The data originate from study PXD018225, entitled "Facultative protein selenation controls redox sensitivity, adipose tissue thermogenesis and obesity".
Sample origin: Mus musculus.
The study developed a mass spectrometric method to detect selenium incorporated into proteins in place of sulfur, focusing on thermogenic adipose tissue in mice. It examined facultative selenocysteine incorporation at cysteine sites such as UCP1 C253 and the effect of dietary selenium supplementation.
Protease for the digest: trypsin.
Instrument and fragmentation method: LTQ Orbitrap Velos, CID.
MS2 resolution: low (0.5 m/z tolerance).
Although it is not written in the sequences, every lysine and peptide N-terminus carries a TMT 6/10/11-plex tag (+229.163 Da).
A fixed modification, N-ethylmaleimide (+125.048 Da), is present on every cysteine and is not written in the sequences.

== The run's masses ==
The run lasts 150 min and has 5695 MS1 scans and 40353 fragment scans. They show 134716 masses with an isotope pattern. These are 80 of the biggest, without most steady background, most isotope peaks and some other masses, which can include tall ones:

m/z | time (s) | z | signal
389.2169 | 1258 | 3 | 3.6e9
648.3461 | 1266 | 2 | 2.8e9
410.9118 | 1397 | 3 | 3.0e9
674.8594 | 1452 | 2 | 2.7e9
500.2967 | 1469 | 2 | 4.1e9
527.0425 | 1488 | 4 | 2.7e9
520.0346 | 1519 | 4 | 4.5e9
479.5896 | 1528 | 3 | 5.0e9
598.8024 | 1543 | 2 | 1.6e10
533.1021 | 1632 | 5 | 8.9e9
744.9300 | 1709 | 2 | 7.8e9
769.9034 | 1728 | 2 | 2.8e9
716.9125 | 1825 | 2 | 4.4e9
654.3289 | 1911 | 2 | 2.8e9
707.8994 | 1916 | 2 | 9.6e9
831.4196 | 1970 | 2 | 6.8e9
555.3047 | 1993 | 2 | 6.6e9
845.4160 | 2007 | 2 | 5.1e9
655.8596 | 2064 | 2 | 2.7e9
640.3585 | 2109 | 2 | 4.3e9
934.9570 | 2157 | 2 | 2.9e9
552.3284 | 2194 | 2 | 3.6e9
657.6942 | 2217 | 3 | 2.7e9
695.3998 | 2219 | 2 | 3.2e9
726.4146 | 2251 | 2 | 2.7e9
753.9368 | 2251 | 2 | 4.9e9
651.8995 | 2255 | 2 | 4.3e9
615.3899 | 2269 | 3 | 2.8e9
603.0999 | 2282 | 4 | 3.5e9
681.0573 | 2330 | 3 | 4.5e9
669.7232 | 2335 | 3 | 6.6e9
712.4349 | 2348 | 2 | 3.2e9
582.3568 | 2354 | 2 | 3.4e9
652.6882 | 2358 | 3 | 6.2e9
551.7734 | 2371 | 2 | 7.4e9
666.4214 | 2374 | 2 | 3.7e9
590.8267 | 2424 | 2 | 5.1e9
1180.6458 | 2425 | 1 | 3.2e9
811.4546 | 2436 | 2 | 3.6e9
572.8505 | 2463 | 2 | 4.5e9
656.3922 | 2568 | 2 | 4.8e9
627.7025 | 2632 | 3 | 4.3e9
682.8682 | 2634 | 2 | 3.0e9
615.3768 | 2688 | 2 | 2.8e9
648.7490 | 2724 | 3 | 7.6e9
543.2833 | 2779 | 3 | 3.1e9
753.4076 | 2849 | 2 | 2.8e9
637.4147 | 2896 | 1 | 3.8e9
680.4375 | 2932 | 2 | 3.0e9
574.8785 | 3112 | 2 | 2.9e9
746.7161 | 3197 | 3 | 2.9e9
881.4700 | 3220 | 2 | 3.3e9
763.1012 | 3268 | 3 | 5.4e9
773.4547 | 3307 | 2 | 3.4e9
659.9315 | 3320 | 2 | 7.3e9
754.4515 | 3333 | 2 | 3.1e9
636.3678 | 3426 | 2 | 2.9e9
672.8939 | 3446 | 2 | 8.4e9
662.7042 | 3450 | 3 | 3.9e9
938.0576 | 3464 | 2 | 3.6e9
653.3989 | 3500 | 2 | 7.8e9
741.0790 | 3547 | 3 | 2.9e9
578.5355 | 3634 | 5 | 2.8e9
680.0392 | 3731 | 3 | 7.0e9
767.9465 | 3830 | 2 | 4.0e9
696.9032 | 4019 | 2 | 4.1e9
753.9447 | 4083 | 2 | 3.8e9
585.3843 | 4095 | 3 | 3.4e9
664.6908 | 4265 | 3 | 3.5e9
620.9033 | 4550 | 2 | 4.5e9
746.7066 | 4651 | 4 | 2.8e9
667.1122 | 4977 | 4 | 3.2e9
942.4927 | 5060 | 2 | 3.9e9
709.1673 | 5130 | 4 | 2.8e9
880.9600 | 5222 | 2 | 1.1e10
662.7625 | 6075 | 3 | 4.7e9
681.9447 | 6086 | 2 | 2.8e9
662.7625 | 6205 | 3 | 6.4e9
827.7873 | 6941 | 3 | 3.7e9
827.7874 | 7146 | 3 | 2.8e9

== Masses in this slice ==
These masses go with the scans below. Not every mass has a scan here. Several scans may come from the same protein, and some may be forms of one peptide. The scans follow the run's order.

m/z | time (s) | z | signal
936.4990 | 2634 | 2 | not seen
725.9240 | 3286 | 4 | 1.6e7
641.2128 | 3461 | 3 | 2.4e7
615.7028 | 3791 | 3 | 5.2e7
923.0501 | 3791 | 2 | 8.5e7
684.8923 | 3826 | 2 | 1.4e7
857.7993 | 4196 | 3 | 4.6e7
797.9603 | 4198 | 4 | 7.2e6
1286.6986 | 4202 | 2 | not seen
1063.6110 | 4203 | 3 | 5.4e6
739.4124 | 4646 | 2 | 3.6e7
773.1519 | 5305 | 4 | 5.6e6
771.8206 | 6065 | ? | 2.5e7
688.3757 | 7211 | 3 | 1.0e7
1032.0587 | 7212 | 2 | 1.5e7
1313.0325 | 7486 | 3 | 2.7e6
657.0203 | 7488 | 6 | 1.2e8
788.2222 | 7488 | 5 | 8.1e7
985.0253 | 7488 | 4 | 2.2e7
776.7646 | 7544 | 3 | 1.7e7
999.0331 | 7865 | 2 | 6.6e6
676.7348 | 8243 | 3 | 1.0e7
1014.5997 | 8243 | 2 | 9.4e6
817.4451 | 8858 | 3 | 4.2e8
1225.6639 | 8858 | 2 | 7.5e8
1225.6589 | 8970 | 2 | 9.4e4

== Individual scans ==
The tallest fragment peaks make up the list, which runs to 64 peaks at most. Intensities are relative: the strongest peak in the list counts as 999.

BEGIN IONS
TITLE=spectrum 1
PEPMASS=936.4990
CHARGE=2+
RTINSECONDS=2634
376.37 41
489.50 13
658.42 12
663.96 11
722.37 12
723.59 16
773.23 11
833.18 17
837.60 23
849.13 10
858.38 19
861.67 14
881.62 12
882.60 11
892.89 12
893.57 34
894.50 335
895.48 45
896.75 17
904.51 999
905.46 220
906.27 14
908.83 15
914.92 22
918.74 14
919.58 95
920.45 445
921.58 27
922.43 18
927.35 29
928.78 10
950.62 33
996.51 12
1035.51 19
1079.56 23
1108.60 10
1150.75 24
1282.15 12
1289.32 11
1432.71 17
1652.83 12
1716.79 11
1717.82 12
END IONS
ID: SEM(ox)EAELGGSFIK
P(correct): 99%
Lower-ranked matches: none
Source protein: NAD(P)H pyrophosphatase NUDT13, mitochondrial (Nudt13, Q8JZU0)
Fragment matches:
| m/z | ion |
|---|---|
| 376.37 | y1 |
| 837.60 | y6 |
| 894.50 | a6 |
| 904.51 | b6-18 |
| 905.46 | b6-18 isotope |
| 927.35 | parent-18^2 |
| 950.62 | y7 |
| 1035.51 | b7 |
| 1079.56 | y8 |
| 1150.75 | y9 |

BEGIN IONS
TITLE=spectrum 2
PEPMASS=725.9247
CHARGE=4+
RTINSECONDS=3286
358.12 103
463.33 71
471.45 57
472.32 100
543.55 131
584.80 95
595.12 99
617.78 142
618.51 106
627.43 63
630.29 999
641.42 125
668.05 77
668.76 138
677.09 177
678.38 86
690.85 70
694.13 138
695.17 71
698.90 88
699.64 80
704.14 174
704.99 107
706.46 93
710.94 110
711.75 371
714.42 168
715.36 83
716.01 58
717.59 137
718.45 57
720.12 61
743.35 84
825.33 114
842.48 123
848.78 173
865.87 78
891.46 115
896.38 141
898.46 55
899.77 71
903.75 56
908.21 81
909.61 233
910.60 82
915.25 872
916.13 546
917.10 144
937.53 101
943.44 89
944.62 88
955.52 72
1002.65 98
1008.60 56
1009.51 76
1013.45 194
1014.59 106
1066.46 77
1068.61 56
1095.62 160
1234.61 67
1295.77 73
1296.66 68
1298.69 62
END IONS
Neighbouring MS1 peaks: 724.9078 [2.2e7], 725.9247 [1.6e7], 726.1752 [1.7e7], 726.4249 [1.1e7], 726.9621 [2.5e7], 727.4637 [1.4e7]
ID: QIQDAIDMEKAQQALVQKR
P(correct): 98%
Lower-ranked matches: none
Source protein: ATP synthase peripheral stalk subunit b, mitochondrial (Atp5pb, Q9CQQ7)
Fragment matches:
| m/z | ion |
|---|---|
| 358.12 | b1 |
| 471.45 | b2 |
| 472.32 | y6^2 |
| 543.55 | y10^3 |
| 630.29 | y12^3 |
| 668.76 | y13^3 |
| 706.46 | y14^3 |
| 714.42 | b4 |
| 715.36 | b4 isotope |
| 848.78 | y18^3 |
| 898.46 | b6 |
| 915.25 | b12^2 |
| 943.44 | y6 |
| 1013.45 | b7 |
| 1014.59 | b7 isotope |

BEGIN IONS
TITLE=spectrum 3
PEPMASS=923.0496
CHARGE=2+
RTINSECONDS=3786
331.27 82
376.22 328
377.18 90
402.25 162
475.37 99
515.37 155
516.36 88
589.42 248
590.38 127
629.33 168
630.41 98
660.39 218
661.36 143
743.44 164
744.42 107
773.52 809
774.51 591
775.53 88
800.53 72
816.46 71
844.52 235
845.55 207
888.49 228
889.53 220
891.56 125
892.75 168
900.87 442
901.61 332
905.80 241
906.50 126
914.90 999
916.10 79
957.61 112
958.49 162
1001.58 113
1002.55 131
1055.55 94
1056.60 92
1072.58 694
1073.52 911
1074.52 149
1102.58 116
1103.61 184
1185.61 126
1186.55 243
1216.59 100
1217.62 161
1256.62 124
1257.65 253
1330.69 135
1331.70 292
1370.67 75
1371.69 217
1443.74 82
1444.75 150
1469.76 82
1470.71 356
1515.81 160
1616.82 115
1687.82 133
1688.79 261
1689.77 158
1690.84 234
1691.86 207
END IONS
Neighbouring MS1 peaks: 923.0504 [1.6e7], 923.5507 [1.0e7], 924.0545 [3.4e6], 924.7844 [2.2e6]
ID: TALNNTLDLANVK
P(correct): 99%
Lower-ranked matches: none
Source protein: WASH complex subunit 5 (Washc5, Q8C2E7)
Fragment matches:
| m/z | ion |
|---|---|
| 331.27 | b1 |
| 376.22 | y1 |
| 377.18 | y1 isotope |
| 402.25 | b2 |
| 475.37 | y2 |
| 515.37 | b3 |
| 589.42 | y3 |
| 590.38 | y3 isotope |
| 629.33 | b4 |
| 660.39 | y4 |
| 743.44 | b5 |
| 773.52 | y5 |
| 816.46 | a6 |
| 844.52 | b6 |
| 888.49 | y6 |
| 914.90 | parent-17^2 |
| 957.61 | b7 |
| 1001.58 | y7 |
| 1055.55 | b8-17 |
| 1072.58 | b8 |
| 1102.58 | y8 |
| 1185.61 | b9 |
| 1216.59 | y9 |
| 1256.62 | b10 |
| 1330.69 | y10 |
| 1370.67 | b11 |
| 1443.74 | y11 |
| 1469.76 | b12 |

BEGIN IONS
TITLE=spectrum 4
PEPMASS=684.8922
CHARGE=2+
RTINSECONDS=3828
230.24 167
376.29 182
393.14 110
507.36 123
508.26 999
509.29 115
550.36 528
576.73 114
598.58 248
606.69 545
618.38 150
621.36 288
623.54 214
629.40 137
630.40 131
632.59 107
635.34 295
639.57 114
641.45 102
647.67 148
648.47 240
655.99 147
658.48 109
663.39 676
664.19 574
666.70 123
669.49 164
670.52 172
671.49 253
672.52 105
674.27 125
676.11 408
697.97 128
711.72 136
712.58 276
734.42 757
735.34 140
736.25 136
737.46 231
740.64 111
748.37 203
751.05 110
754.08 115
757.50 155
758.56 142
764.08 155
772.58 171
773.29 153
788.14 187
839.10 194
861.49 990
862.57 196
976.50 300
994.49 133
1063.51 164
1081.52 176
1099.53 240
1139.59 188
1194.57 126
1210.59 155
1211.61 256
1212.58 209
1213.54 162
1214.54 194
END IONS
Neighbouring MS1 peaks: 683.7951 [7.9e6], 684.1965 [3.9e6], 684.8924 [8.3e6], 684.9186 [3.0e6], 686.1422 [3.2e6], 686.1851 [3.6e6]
ID: YDILPYSIR
P(correct): 99%
Lower-ranked matches: none
Source protein: Iron-responsive element-binding protein 2 (Ireb2, Q811J3)
Fragment matches:
| m/z | ion |
|---|---|
| 393.14 | b1 |
| 508.26 | b2 |
| 509.29 | b2 isotope |
| 621.36 | b3 |
| 635.34 | y5 |
| 676.11 | parent-18^2 |
| 734.42 | b4 |
| 735.34 | b4 isotope |
| 748.37 | y6 |
| 861.49 | y7 |
| 862.57 | y7 isotope |
| 976.50 | y8 |
| 994.49 | b6 |
| 1063.51 | b7-18 |
| 1081.52 | b7 |
| 1194.57 | b8 |

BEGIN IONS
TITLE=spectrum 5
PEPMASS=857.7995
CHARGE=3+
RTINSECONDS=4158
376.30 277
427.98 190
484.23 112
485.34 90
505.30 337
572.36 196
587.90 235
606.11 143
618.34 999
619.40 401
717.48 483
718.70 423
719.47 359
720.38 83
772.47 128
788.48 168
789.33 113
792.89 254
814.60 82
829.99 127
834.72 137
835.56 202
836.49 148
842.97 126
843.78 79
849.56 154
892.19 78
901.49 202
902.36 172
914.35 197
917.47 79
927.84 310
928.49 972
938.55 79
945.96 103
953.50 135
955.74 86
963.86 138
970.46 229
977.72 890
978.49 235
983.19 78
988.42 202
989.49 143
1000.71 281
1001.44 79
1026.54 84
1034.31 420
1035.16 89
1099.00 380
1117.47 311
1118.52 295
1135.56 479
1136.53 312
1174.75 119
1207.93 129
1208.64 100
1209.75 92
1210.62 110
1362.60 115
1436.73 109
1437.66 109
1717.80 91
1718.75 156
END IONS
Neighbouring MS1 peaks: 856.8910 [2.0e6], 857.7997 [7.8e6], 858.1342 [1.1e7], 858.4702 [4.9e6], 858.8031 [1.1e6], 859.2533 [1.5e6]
ID: VQDSEISFPEGAEVHVLEK
P(correct): 99%
Lower-ranked matches: none
Source protein: SH3 and PX domain-containing protein 2A (Sh3pxd2a, O89032)
Fragment matches:
| m/z | ion |
|---|---|
| 376.30 | y1 |
| 427.98 | y5^2 |
| 505.30 | y2 |
| 572.36 | b3 |
| 606.11 | y9^2 |
| 618.34 | y3 |
| 619.40 | y3 isotope |
| 717.48 | y4 |
| 788.48 | b5 |
| 792.89 | y12^2 |
| 901.49 | b6 |
| 927.84 | b15^2 |
| 953.50 | y6 |
| 970.46 | b7-18 |
| 977.72 | b16^2 |
| 988.42 | b7 |
| 989.49 | b7 isotope |
| 1000.71 | y16^2 |
| 1034.31 | b17^2 |
| 1099.00 | b18^2 |
| 1117.47 | b8-18 |
| 1135.56 | b8 |
| 1136.53 | b8 isotope |
| 1210.62 | y9 |
| 1436.73 | y11 |
| 1437.66 | y11 isotope |
| 1717.80 | b14 |

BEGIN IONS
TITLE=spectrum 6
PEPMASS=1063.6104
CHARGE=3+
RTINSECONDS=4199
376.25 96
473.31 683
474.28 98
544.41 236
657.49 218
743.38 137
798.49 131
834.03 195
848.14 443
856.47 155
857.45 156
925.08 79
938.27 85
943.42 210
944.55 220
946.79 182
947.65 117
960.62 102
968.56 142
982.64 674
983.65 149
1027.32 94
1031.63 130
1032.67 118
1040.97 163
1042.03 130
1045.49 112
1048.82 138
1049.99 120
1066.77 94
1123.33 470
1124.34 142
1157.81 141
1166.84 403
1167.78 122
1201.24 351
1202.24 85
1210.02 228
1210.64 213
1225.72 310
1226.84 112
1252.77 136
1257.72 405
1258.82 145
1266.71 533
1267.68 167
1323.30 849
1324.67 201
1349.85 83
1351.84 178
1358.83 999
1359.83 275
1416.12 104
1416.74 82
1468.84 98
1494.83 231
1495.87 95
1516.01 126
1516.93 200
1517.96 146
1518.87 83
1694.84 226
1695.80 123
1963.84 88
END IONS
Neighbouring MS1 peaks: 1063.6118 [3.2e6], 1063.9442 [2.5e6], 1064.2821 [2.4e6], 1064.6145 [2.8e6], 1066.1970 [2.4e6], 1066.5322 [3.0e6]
ID: QEAGQISPNRPTSVPTAPALSSIIAPK
P(correct): 99%
Lower-ranked matches: none
Source protein: TOM1-like protein 1 (Tom1l1, Q923U0)
Fragment matches:
| m/z | ion |
|---|---|
| 376.25 | y1 |
| 473.31 | y2 |
| 474.28 | y2 isotope |
| 544.41 | y3 |
| 657.49 | y4 |
| 743.38 | b5 |
| 798.49 | b13^2 |
| 848.14 | b14^2 |
| 856.47 | b6 |
| 857.45 | y6 |
| 943.42 | b7 |
| 944.55 | y7 |
| 946.79 | b16^2 |
| 982.64 | b17^2 |
| 1123.33 | b20^2 |
| 1157.81 | b21-18^2 |
| 1166.84 | b21^2 |
| 1201.24 | b22-18^2 |
| 1210.02 | b22^2 |
| 1225.72 | y10 |
| 1226.84 | y10 isotope |
| 1257.72 | b23-18^2 |
| 1266.71 | b23^2 |
| 1323.30 | b24^2 |
| 1349.85 | b25-18^2 |
| 1351.84 | y25^2 |
| 1358.83 | b25^2 |
| 1416.12 | y26^2 |
| 1494.83 | y13 |
| 1495.87 | y13 isotope |
| 1694.84 | b14 |
| 1695.80 | b14 isotope |

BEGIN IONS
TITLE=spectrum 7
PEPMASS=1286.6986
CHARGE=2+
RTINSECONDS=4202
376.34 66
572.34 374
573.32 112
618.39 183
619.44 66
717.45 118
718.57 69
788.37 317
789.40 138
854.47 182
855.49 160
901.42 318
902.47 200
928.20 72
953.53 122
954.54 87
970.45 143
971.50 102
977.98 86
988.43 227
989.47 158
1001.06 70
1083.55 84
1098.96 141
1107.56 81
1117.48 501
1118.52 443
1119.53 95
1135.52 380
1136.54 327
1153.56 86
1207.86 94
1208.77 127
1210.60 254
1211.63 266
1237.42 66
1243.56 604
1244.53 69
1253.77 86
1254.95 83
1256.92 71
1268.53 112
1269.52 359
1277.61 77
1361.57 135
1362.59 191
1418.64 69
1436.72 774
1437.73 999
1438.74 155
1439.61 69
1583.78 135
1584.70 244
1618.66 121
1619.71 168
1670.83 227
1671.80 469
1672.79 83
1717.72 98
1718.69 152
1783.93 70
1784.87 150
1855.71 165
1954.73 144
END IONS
ID: VQDSEISFPEGAEVHVLEK at M+1
P(correct): 98%
Lower-ranked matches: none
Source protein: SH3 and PX domain-containing protein 2A (Sh3pxd2a, O89032)
Fragment matches:
| m/z | ion |
|---|---|
| 376.34 | y1 |
| 572.34 | b3 |
| 573.32 | b3 isotope |
| 618.39 | y3 |
| 619.44 | y3 isotope |
| 717.45 | y4 |
| 718.57 | y4 isotope |
| 788.37 | b5 |
| 789.40 | b5 isotope |
| 854.47 | y5 |
| 901.42 | b6 |
| 902.47 | b6 isotope |
| 953.53 | y6 |
| 954.54 | y6 isotope |
| 970.45 | b7-18 |
| 988.43 | b7 |
| 989.47 | b7 isotope |
| 1107.56 | a8 |
| 1117.48 | b8-18 |
| 1118.52 | b8-18 isotope |
| 1135.52 | b8 |
| 1136.54 | b8 isotope |
| 1153.56 | y8 |
| 1210.60 | y9 |
| 1361.57 | b10 |
| 1418.64 | b11 |
| 1436.72 | y11 |
| 1583.78 | y12 |
| 1618.66 | b13 |
| 1670.83 | y13 |
| 1717.72 | b14 |
| 1783.93 | y14 |

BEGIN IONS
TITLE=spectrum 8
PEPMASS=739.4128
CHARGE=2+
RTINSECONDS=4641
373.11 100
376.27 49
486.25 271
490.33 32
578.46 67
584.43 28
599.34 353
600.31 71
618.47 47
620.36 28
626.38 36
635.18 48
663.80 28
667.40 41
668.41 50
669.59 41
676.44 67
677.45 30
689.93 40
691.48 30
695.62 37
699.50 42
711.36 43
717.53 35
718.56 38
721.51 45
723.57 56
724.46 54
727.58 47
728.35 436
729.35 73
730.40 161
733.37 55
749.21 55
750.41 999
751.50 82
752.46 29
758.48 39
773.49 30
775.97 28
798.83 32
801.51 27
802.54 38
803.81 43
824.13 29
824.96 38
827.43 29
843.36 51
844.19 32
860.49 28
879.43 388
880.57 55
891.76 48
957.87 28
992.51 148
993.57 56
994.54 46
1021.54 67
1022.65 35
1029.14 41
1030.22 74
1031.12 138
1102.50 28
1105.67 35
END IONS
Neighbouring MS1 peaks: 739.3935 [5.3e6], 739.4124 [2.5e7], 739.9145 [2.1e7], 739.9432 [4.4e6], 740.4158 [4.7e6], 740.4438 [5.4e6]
ID: QQLEDMQK
P(correct): 90%
Lower-ranked matches: none
Source protein: Prospero homeobox protein 1 (Prox1, P48437)
Fragment matches:
| m/z | ion |
|---|---|
| 376.27 | y1 |
| 486.25 | b2 |
| 599.34 | b3 |
| 600.31 | b3 isotope |
| 711.36 | b4-17 |
| 728.35 | b4 |
| 729.35 | b4 isotope |
| 730.40 | parent-18^2 |
| 733.37 | y4-17 |
| 750.41 | y4 |
| 751.50 | y4 isotope |
| 843.36 | b5 |
| 844.19 | b5 isotope |
| 879.43 | y5 |
| 880.57 | y5 isotope |
| 992.51 | y6 |
| 993.57 | y6 isotope |
| 1102.50 | b7 |

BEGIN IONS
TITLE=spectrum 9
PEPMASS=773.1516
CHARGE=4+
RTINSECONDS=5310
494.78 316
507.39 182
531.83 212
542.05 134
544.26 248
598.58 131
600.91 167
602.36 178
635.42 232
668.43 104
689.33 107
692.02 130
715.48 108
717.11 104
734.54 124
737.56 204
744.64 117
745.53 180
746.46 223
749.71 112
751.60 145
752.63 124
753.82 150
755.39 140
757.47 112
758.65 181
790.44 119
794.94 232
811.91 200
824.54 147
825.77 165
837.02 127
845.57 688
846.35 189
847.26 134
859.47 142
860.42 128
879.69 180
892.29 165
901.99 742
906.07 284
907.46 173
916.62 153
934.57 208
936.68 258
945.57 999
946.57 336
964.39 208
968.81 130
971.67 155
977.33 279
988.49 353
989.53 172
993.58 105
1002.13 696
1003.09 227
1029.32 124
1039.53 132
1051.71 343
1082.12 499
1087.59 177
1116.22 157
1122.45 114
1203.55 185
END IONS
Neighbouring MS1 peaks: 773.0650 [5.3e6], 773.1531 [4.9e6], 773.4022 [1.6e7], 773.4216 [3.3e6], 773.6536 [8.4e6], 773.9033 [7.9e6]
ID: GLTMGGLEVISITDNTPVPHN(deam)GCRPR
P(correct): 80%
Lower-ranked matches: GLTMGGLEVISITDN(deam)TPVPHNGCRPR (prob. 5%); other (prob. 15%)
Source protein: Small ribosomal subunit protein uS11m (Mrps11, Q9DCA2)
Fragment matches, assuming the first:
| m/z | ion |
|---|---|
| 494.78 | b8^2 |
| 689.33 | b5 |
| 746.46 | b6 |
| 751.60 | b13^2 |
| 794.94 | y13^2 |
| 845.57 | y14^2 |
| 859.47 | b7 |
| 901.99 | y15^2 |
| 916.62 | b16^2 |
| 945.57 | y16^2 |
| 988.49 | b8 |
| 989.53 | b8 isotope |
| 1002.13 | y17^2 |
| 1051.71 | y18^2 |
| 1087.59 | b9 |
| 1116.22 | y19^2 |

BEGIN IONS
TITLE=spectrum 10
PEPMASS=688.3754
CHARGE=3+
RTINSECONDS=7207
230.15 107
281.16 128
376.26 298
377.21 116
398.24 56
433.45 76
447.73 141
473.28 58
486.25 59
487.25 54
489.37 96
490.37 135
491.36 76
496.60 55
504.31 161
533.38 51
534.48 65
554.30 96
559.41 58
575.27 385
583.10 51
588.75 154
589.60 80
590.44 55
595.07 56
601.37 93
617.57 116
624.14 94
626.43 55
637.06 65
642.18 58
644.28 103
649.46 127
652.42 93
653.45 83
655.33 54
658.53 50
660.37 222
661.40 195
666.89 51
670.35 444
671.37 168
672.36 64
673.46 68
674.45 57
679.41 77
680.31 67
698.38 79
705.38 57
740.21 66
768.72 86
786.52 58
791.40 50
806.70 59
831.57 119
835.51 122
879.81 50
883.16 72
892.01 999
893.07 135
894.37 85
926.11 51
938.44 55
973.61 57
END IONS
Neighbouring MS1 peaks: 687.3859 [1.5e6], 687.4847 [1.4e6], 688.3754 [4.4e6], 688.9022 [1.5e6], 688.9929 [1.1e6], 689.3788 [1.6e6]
ID: ILQNPVSSGFNPEGIYV
P(correct): 90%
Lower-ranked matches: none
Source protein: Ras association domain-containing protein 8 (Rassf8, Q8CJ96)
Fragment matches:
| m/z | ion |
|---|---|
| 281.16 | y2 |
| 376.26 | y3-18 |
| 554.30 | b9-18^2 |
| 637.06 | b10^2 |
| 670.35 | a4 |
| 698.38 | b4 |
| 791.40 | y7 |
| 835.51 | b14^2 |
| 892.01 | b15^2 |
| 894.37 | b6 |
| 938.44 | y8 |
| 973.61 | b16^2 |

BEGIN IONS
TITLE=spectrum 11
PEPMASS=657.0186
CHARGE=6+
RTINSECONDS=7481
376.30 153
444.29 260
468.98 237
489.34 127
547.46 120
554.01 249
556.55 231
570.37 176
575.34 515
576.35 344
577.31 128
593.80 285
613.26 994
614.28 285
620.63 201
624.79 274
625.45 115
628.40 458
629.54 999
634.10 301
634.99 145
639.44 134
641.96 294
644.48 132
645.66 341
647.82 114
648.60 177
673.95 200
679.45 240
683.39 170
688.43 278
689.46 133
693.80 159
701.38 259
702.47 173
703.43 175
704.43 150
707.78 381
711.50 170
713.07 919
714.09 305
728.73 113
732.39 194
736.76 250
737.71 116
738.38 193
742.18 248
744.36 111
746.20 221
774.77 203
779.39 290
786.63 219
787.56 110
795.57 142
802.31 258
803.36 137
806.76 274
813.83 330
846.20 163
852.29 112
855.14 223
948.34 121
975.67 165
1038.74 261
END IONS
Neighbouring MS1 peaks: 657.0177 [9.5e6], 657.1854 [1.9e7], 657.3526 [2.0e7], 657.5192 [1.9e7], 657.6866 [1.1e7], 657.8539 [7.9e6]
ID: NETLDATHLAEFHQIEGVIADHGLTLGHLMGVLR
P(correct): 99%
Lower-ranked matches: none
Source protein: Phenylalanine--tRNA ligase alpha subunit (Farsa, Q8C0C7)
Fragment matches:
| m/z | ion |
|---|---|
| 444.29 | y4 |
| 575.34 | y5 |
| 613.26 | b9^2 or b14^3 |
| 634.10 | y12^2 |
| 648.60 | b10^2 |
| 688.43 | y6 |
| 689.46 | y6 isotope |
| 713.07 | b11^2 or b17^3 |
| 802.31 | b5 |
| 803.36 | b5 isotope |
| 855.14 | b13^2 |

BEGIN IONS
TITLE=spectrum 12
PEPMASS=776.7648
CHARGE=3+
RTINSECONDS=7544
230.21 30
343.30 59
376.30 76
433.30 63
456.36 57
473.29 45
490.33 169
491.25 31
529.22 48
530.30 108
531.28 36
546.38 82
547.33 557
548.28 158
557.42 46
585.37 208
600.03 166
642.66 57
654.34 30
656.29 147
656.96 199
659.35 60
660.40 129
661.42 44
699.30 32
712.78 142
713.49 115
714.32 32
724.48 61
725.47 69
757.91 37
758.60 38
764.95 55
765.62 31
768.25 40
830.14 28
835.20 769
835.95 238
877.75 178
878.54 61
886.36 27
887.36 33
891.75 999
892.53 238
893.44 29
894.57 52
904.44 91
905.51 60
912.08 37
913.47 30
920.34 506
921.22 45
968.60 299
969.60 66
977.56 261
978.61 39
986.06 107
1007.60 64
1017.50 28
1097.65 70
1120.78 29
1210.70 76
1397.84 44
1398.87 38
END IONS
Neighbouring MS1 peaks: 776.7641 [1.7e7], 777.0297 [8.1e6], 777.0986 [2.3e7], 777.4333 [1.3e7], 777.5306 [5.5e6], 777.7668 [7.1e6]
ID: HLMLPDFDLLEDIGNK
P(correct): 99%
Lower-ranked matches: none
Source protein: X-ray repair cross-complementing protein 5 (Xrcc5, P27641)
Fragment matches:
| m/z | ion |
|---|---|
| 376.30 | y1 |
| 473.29 | y2-17 |
| 490.33 | y2 |
| 491.25 | y2 isotope |
| 530.30 | y3-17 |
| 531.28 | y3-17 isotope |
| 547.33 | y3 |
| 548.28 | y3 isotope |
| 600.03 | b8^2 |
| 656.29 | b9^2 |
| 660.40 | y4 |
| 661.42 | y4 isotope |
| 712.78 | b10^2 |
| 724.48 | b4 |
| 835.20 | b12^2 |
| 891.75 | b13^2 |
| 904.44 | y6 |
| 905.51 | y6 isotope |
| 920.34 | b14^2 |
| 1017.50 | y7 |

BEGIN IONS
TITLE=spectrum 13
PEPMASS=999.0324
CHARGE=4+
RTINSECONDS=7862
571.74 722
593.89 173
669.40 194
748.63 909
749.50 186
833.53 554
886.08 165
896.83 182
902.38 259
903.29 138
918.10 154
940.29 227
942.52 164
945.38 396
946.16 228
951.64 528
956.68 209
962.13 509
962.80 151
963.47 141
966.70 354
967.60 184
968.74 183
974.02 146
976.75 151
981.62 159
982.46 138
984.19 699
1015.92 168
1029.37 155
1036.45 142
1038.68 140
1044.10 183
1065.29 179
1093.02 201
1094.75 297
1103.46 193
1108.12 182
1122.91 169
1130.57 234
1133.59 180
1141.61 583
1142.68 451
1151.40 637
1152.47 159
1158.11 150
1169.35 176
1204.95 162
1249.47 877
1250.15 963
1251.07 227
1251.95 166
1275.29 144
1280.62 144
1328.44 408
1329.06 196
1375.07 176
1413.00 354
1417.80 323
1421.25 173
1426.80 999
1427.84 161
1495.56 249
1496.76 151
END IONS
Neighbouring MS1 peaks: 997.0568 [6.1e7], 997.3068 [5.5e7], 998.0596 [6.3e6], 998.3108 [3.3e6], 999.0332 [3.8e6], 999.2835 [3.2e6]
ID: NSGTFSSQIENTPVLCPFHLQPVPEPETVLK at M+1
P(correct): 40%
Lower-ranked matches: N(deam)SGTFSSQIENTPVLCPFHLQPVPEPETVLK (prob. 5%); other (prob. 55%)
Source protein: Iron-responsive element-binding protein 2 (Ireb2, Q811J3), if the peptide is right
Fragment matches, assuming the first:
| m/z | ion |
|---|---|
| 669.40 | y10^2 |
| 1065.29 | b17^2 |
| 1094.75 | y16^2 |
| 1141.61 | y8 |
| 1142.68 | y8 isotope |
| 1151.40 | b9 or y17^2 |
| 1249.47 | y19^2 |
| 1280.62 | b10 |
| 1328.44 | b21^2 |
| 1421.25 | y22^2 |
| 1495.56 | b12 |
| 1496.76 | b12 isotope |

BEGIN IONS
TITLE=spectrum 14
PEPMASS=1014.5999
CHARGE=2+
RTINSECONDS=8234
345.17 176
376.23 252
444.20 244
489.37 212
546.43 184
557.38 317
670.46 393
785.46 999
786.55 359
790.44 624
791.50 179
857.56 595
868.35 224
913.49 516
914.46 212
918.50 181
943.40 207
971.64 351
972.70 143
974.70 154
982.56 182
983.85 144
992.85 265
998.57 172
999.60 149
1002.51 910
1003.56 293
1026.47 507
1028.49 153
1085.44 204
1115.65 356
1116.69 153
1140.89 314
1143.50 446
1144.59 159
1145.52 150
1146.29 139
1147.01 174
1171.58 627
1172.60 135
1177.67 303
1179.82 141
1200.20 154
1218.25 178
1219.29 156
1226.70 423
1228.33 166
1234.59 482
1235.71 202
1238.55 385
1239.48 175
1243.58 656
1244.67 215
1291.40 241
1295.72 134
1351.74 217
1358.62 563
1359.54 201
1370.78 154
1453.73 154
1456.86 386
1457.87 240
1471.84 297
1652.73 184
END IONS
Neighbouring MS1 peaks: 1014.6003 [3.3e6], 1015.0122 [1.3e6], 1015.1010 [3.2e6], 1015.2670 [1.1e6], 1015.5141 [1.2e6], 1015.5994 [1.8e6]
ID: DVIIDQLPDLMGLK
P(correct): 99%
Lower-ranked matches: none
Source protein: Low-density lipoprotein receptor-related protein 5 (Lrp5, Q91VN0)
Fragment matches:
| m/z | ion |
|---|---|
| 345.17 | b1 |
| 376.23 | y1 |
| 444.20 | b2 |
| 489.37 | y2 |
| 546.43 | y3 |
| 557.38 | b3 |
| 670.46 | b4 |
| 785.46 | b5 |
| 786.55 | b5 isotope |
| 790.44 | y5 |
| 791.50 | y5 isotope |
| 913.49 | b6 |
| 914.46 | b6 isotope |
| 998.57 | a7 |
| 1002.51 | y7 |
| 1003.56 | y7 isotope |
| 1026.47 | b7 |
| 1115.65 | y8 |
| 1116.69 | y8 isotope |
| 1226.70 | y9-17 |
| 1238.55 | b9 |
| 1239.48 | b9 isotope |
| 1243.58 | y9 |
| 1244.67 | y9 isotope |
| 1351.74 | b10 |
| 1358.62 | y10 |
| 1359.54 | y10 isotope |
| 1471.84 | y11 |
| 1652.73 | b13 |

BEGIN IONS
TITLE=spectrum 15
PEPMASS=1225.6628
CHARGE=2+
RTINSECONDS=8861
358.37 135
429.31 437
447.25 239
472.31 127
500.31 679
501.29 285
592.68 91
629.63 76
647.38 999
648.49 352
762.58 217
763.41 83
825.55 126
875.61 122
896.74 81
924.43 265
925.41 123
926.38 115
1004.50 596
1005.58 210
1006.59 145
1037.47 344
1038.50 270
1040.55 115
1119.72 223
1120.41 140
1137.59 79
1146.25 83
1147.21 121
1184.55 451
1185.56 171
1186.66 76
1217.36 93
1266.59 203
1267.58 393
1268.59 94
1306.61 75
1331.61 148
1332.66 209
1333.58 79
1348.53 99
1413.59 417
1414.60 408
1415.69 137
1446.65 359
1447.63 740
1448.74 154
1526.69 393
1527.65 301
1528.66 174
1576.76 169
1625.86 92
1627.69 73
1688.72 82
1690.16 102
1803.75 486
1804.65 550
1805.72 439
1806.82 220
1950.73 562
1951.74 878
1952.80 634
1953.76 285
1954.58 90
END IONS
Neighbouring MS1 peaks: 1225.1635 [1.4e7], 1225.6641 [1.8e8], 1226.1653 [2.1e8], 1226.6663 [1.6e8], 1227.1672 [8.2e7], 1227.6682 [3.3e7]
ID: QAAPCVLFFDELDSIAK
P(correct): 99%
Lower-ranked matches: none
Source protein: Transitional endoplasmic reticulum ATPase (Vcp, Q01853)
Fragment matches:
| m/z | ion |
|---|---|
| 429.31 | b2 or y2-18 |
| 447.25 | y2 |
| 472.31 | a3 |
| 500.31 | b3 |
| 501.29 | b3 isotope |
| 647.38 | y4 |
| 648.49 | y4 isotope |
| 875.61 | y6 |
| 924.43 | b6 |
| 925.41 | b6 isotope |
| 1004.50 | y7 |
| 1005.58 | y7 isotope |
| 1037.47 | b7 |
| 1038.50 | b7 isotope |
| 1119.72 | y8 |
| 1184.55 | b8 |
| 1185.56 | b8 isotope |
| 1217.36 | parent-17^2 |
| 1266.59 | y9 |
| 1331.61 | b9 |
| 1413.59 | y10 |
| 1414.60 | y10 isotope |
| 1446.65 | b10 |
| 1526.69 | y11 |
| 1527.65 | y11 isotope |
| 1625.86 | y12 |
| 1688.72 | b12 |
| 1803.75 | b13 |
| 1804.65 | b13 isotope |

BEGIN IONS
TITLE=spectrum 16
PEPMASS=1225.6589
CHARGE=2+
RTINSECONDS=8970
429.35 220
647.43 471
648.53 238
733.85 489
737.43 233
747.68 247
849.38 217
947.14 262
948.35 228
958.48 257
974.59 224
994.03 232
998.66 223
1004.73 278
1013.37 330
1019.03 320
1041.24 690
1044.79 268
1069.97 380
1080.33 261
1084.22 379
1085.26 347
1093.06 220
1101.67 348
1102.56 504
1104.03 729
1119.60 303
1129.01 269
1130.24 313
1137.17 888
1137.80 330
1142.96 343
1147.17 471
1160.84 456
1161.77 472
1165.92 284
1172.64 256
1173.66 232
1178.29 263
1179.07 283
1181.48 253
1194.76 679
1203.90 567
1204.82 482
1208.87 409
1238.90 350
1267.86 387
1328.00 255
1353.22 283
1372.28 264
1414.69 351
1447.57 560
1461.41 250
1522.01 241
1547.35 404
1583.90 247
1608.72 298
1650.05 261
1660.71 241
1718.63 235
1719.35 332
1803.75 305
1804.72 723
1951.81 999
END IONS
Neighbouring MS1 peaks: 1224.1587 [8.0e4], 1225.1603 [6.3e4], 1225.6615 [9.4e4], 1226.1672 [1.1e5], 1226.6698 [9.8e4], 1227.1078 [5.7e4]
The same precursor as scan 15, but 2 min later. Recurring here: scan 15's b13, y4, y7 and y8.
ID: QAAPCVLFFDELDSIAK
P(correct): 90%
Lower-ranked matches: none
Source protein: Transitional endoplasmic reticulum ATPase (Vcp, Q01853)
Fragment matches:
| m/z | ion |
|---|---|
| 429.35 | b2 or y2-18 |
| 647.43 | y4 |
| 648.53 | y4 isotope |
| 1004.73 | y7 |
| 1119.60 | y8 |
| 1803.75 | b13 |

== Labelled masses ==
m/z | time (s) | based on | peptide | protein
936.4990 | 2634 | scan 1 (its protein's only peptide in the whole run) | SEM(ox)EAELGGSFIK | Nudt13 (rests on one peptide)
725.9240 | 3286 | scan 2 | QIQDAIDMEKAQQALVQKR | Atp5pb
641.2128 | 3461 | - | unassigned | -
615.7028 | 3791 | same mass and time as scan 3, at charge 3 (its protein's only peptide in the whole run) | TALNNTLDLANVK | Washc5 (rests on one peptide)
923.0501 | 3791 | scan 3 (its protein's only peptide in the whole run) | TALNNTLDLANVK | Washc5 (rests on one peptide)
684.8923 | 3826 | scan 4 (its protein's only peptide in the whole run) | YDILPYSIR | Ireb2 (rests on one peptide)
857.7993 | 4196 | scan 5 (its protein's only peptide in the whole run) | VQDSEISFPEGAEVHVLEK | Sh3pxd2a (rests on one peptide)
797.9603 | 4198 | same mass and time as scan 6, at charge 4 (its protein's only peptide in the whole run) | QEAGQISPNRPTSVPTAPALSSIIAPK | Tom1l1 (rests on one peptide)
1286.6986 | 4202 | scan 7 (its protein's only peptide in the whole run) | VQDSEISFPEGAEVHVLEK at M+1 | Sh3pxd2a (rests on one peptide)
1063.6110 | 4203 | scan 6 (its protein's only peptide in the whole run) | QEAGQISPNRPTSVPTAPALSSIIAPK | Tom1l1 (rests on one peptide)
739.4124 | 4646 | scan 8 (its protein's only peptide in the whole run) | QQLEDMQK | Prox1 (rests on one peptide)
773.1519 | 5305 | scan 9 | GLTMGGLEVISITDNTPVPHN(deam)GCRPR (site uncertain) | Mrps11
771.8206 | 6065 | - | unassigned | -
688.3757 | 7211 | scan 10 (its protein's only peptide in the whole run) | ILQNPVSSGFNPEGIYV | Rassf8 (rests on one peptide)
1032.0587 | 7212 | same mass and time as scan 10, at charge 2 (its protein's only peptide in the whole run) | ILQNPVSSGFNPEGIYV | Rassf8 (rests on one peptide)
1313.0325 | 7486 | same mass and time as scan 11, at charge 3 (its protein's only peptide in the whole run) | NETLDATHLAEFHQIEGVIADHGLTLGHLMGVLR | Farsa (rests on one peptide)
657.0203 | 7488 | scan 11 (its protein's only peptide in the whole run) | NETLDATHLAEFHQIEGVIADHGLTLGHLMGVLR | Farsa (rests on one peptide)
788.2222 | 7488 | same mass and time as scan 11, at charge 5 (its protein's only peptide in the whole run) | NETLDATHLAEFHQIEGVIADHGLTLGHLMGVLR | Farsa (rests on one peptide)
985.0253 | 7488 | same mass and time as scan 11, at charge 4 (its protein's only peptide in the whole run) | NETLDATHLAEFHQIEGVIADHGLTLGHLMGVLR | Farsa (rests on one peptide)
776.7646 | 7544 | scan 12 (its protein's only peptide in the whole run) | HLMLPDFDLLEDIGNK | Xrcc5 (rests on one peptide)
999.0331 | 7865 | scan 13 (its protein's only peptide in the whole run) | NSGTFSSQIENTPVLCPFHLQPVPEPETVLK at M+1 (only a guess) | Ireb2, if the peptide is right (rests on one peptide)
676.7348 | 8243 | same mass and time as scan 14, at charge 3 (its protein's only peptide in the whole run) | DVIIDQLPDLMGLK | Lrp5 (rests on one peptide)
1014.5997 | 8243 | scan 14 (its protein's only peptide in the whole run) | DVIIDQLPDLMGLK | Lrp5 (rests on one peptide)
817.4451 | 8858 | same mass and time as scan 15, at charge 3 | QAAPCVLFFDELDSIAK | Vcp
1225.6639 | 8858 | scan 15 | QAAPCVLFFDELDSIAK | Vcp
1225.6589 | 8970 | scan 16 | QAAPCVLFFDELDSIAK | Vcp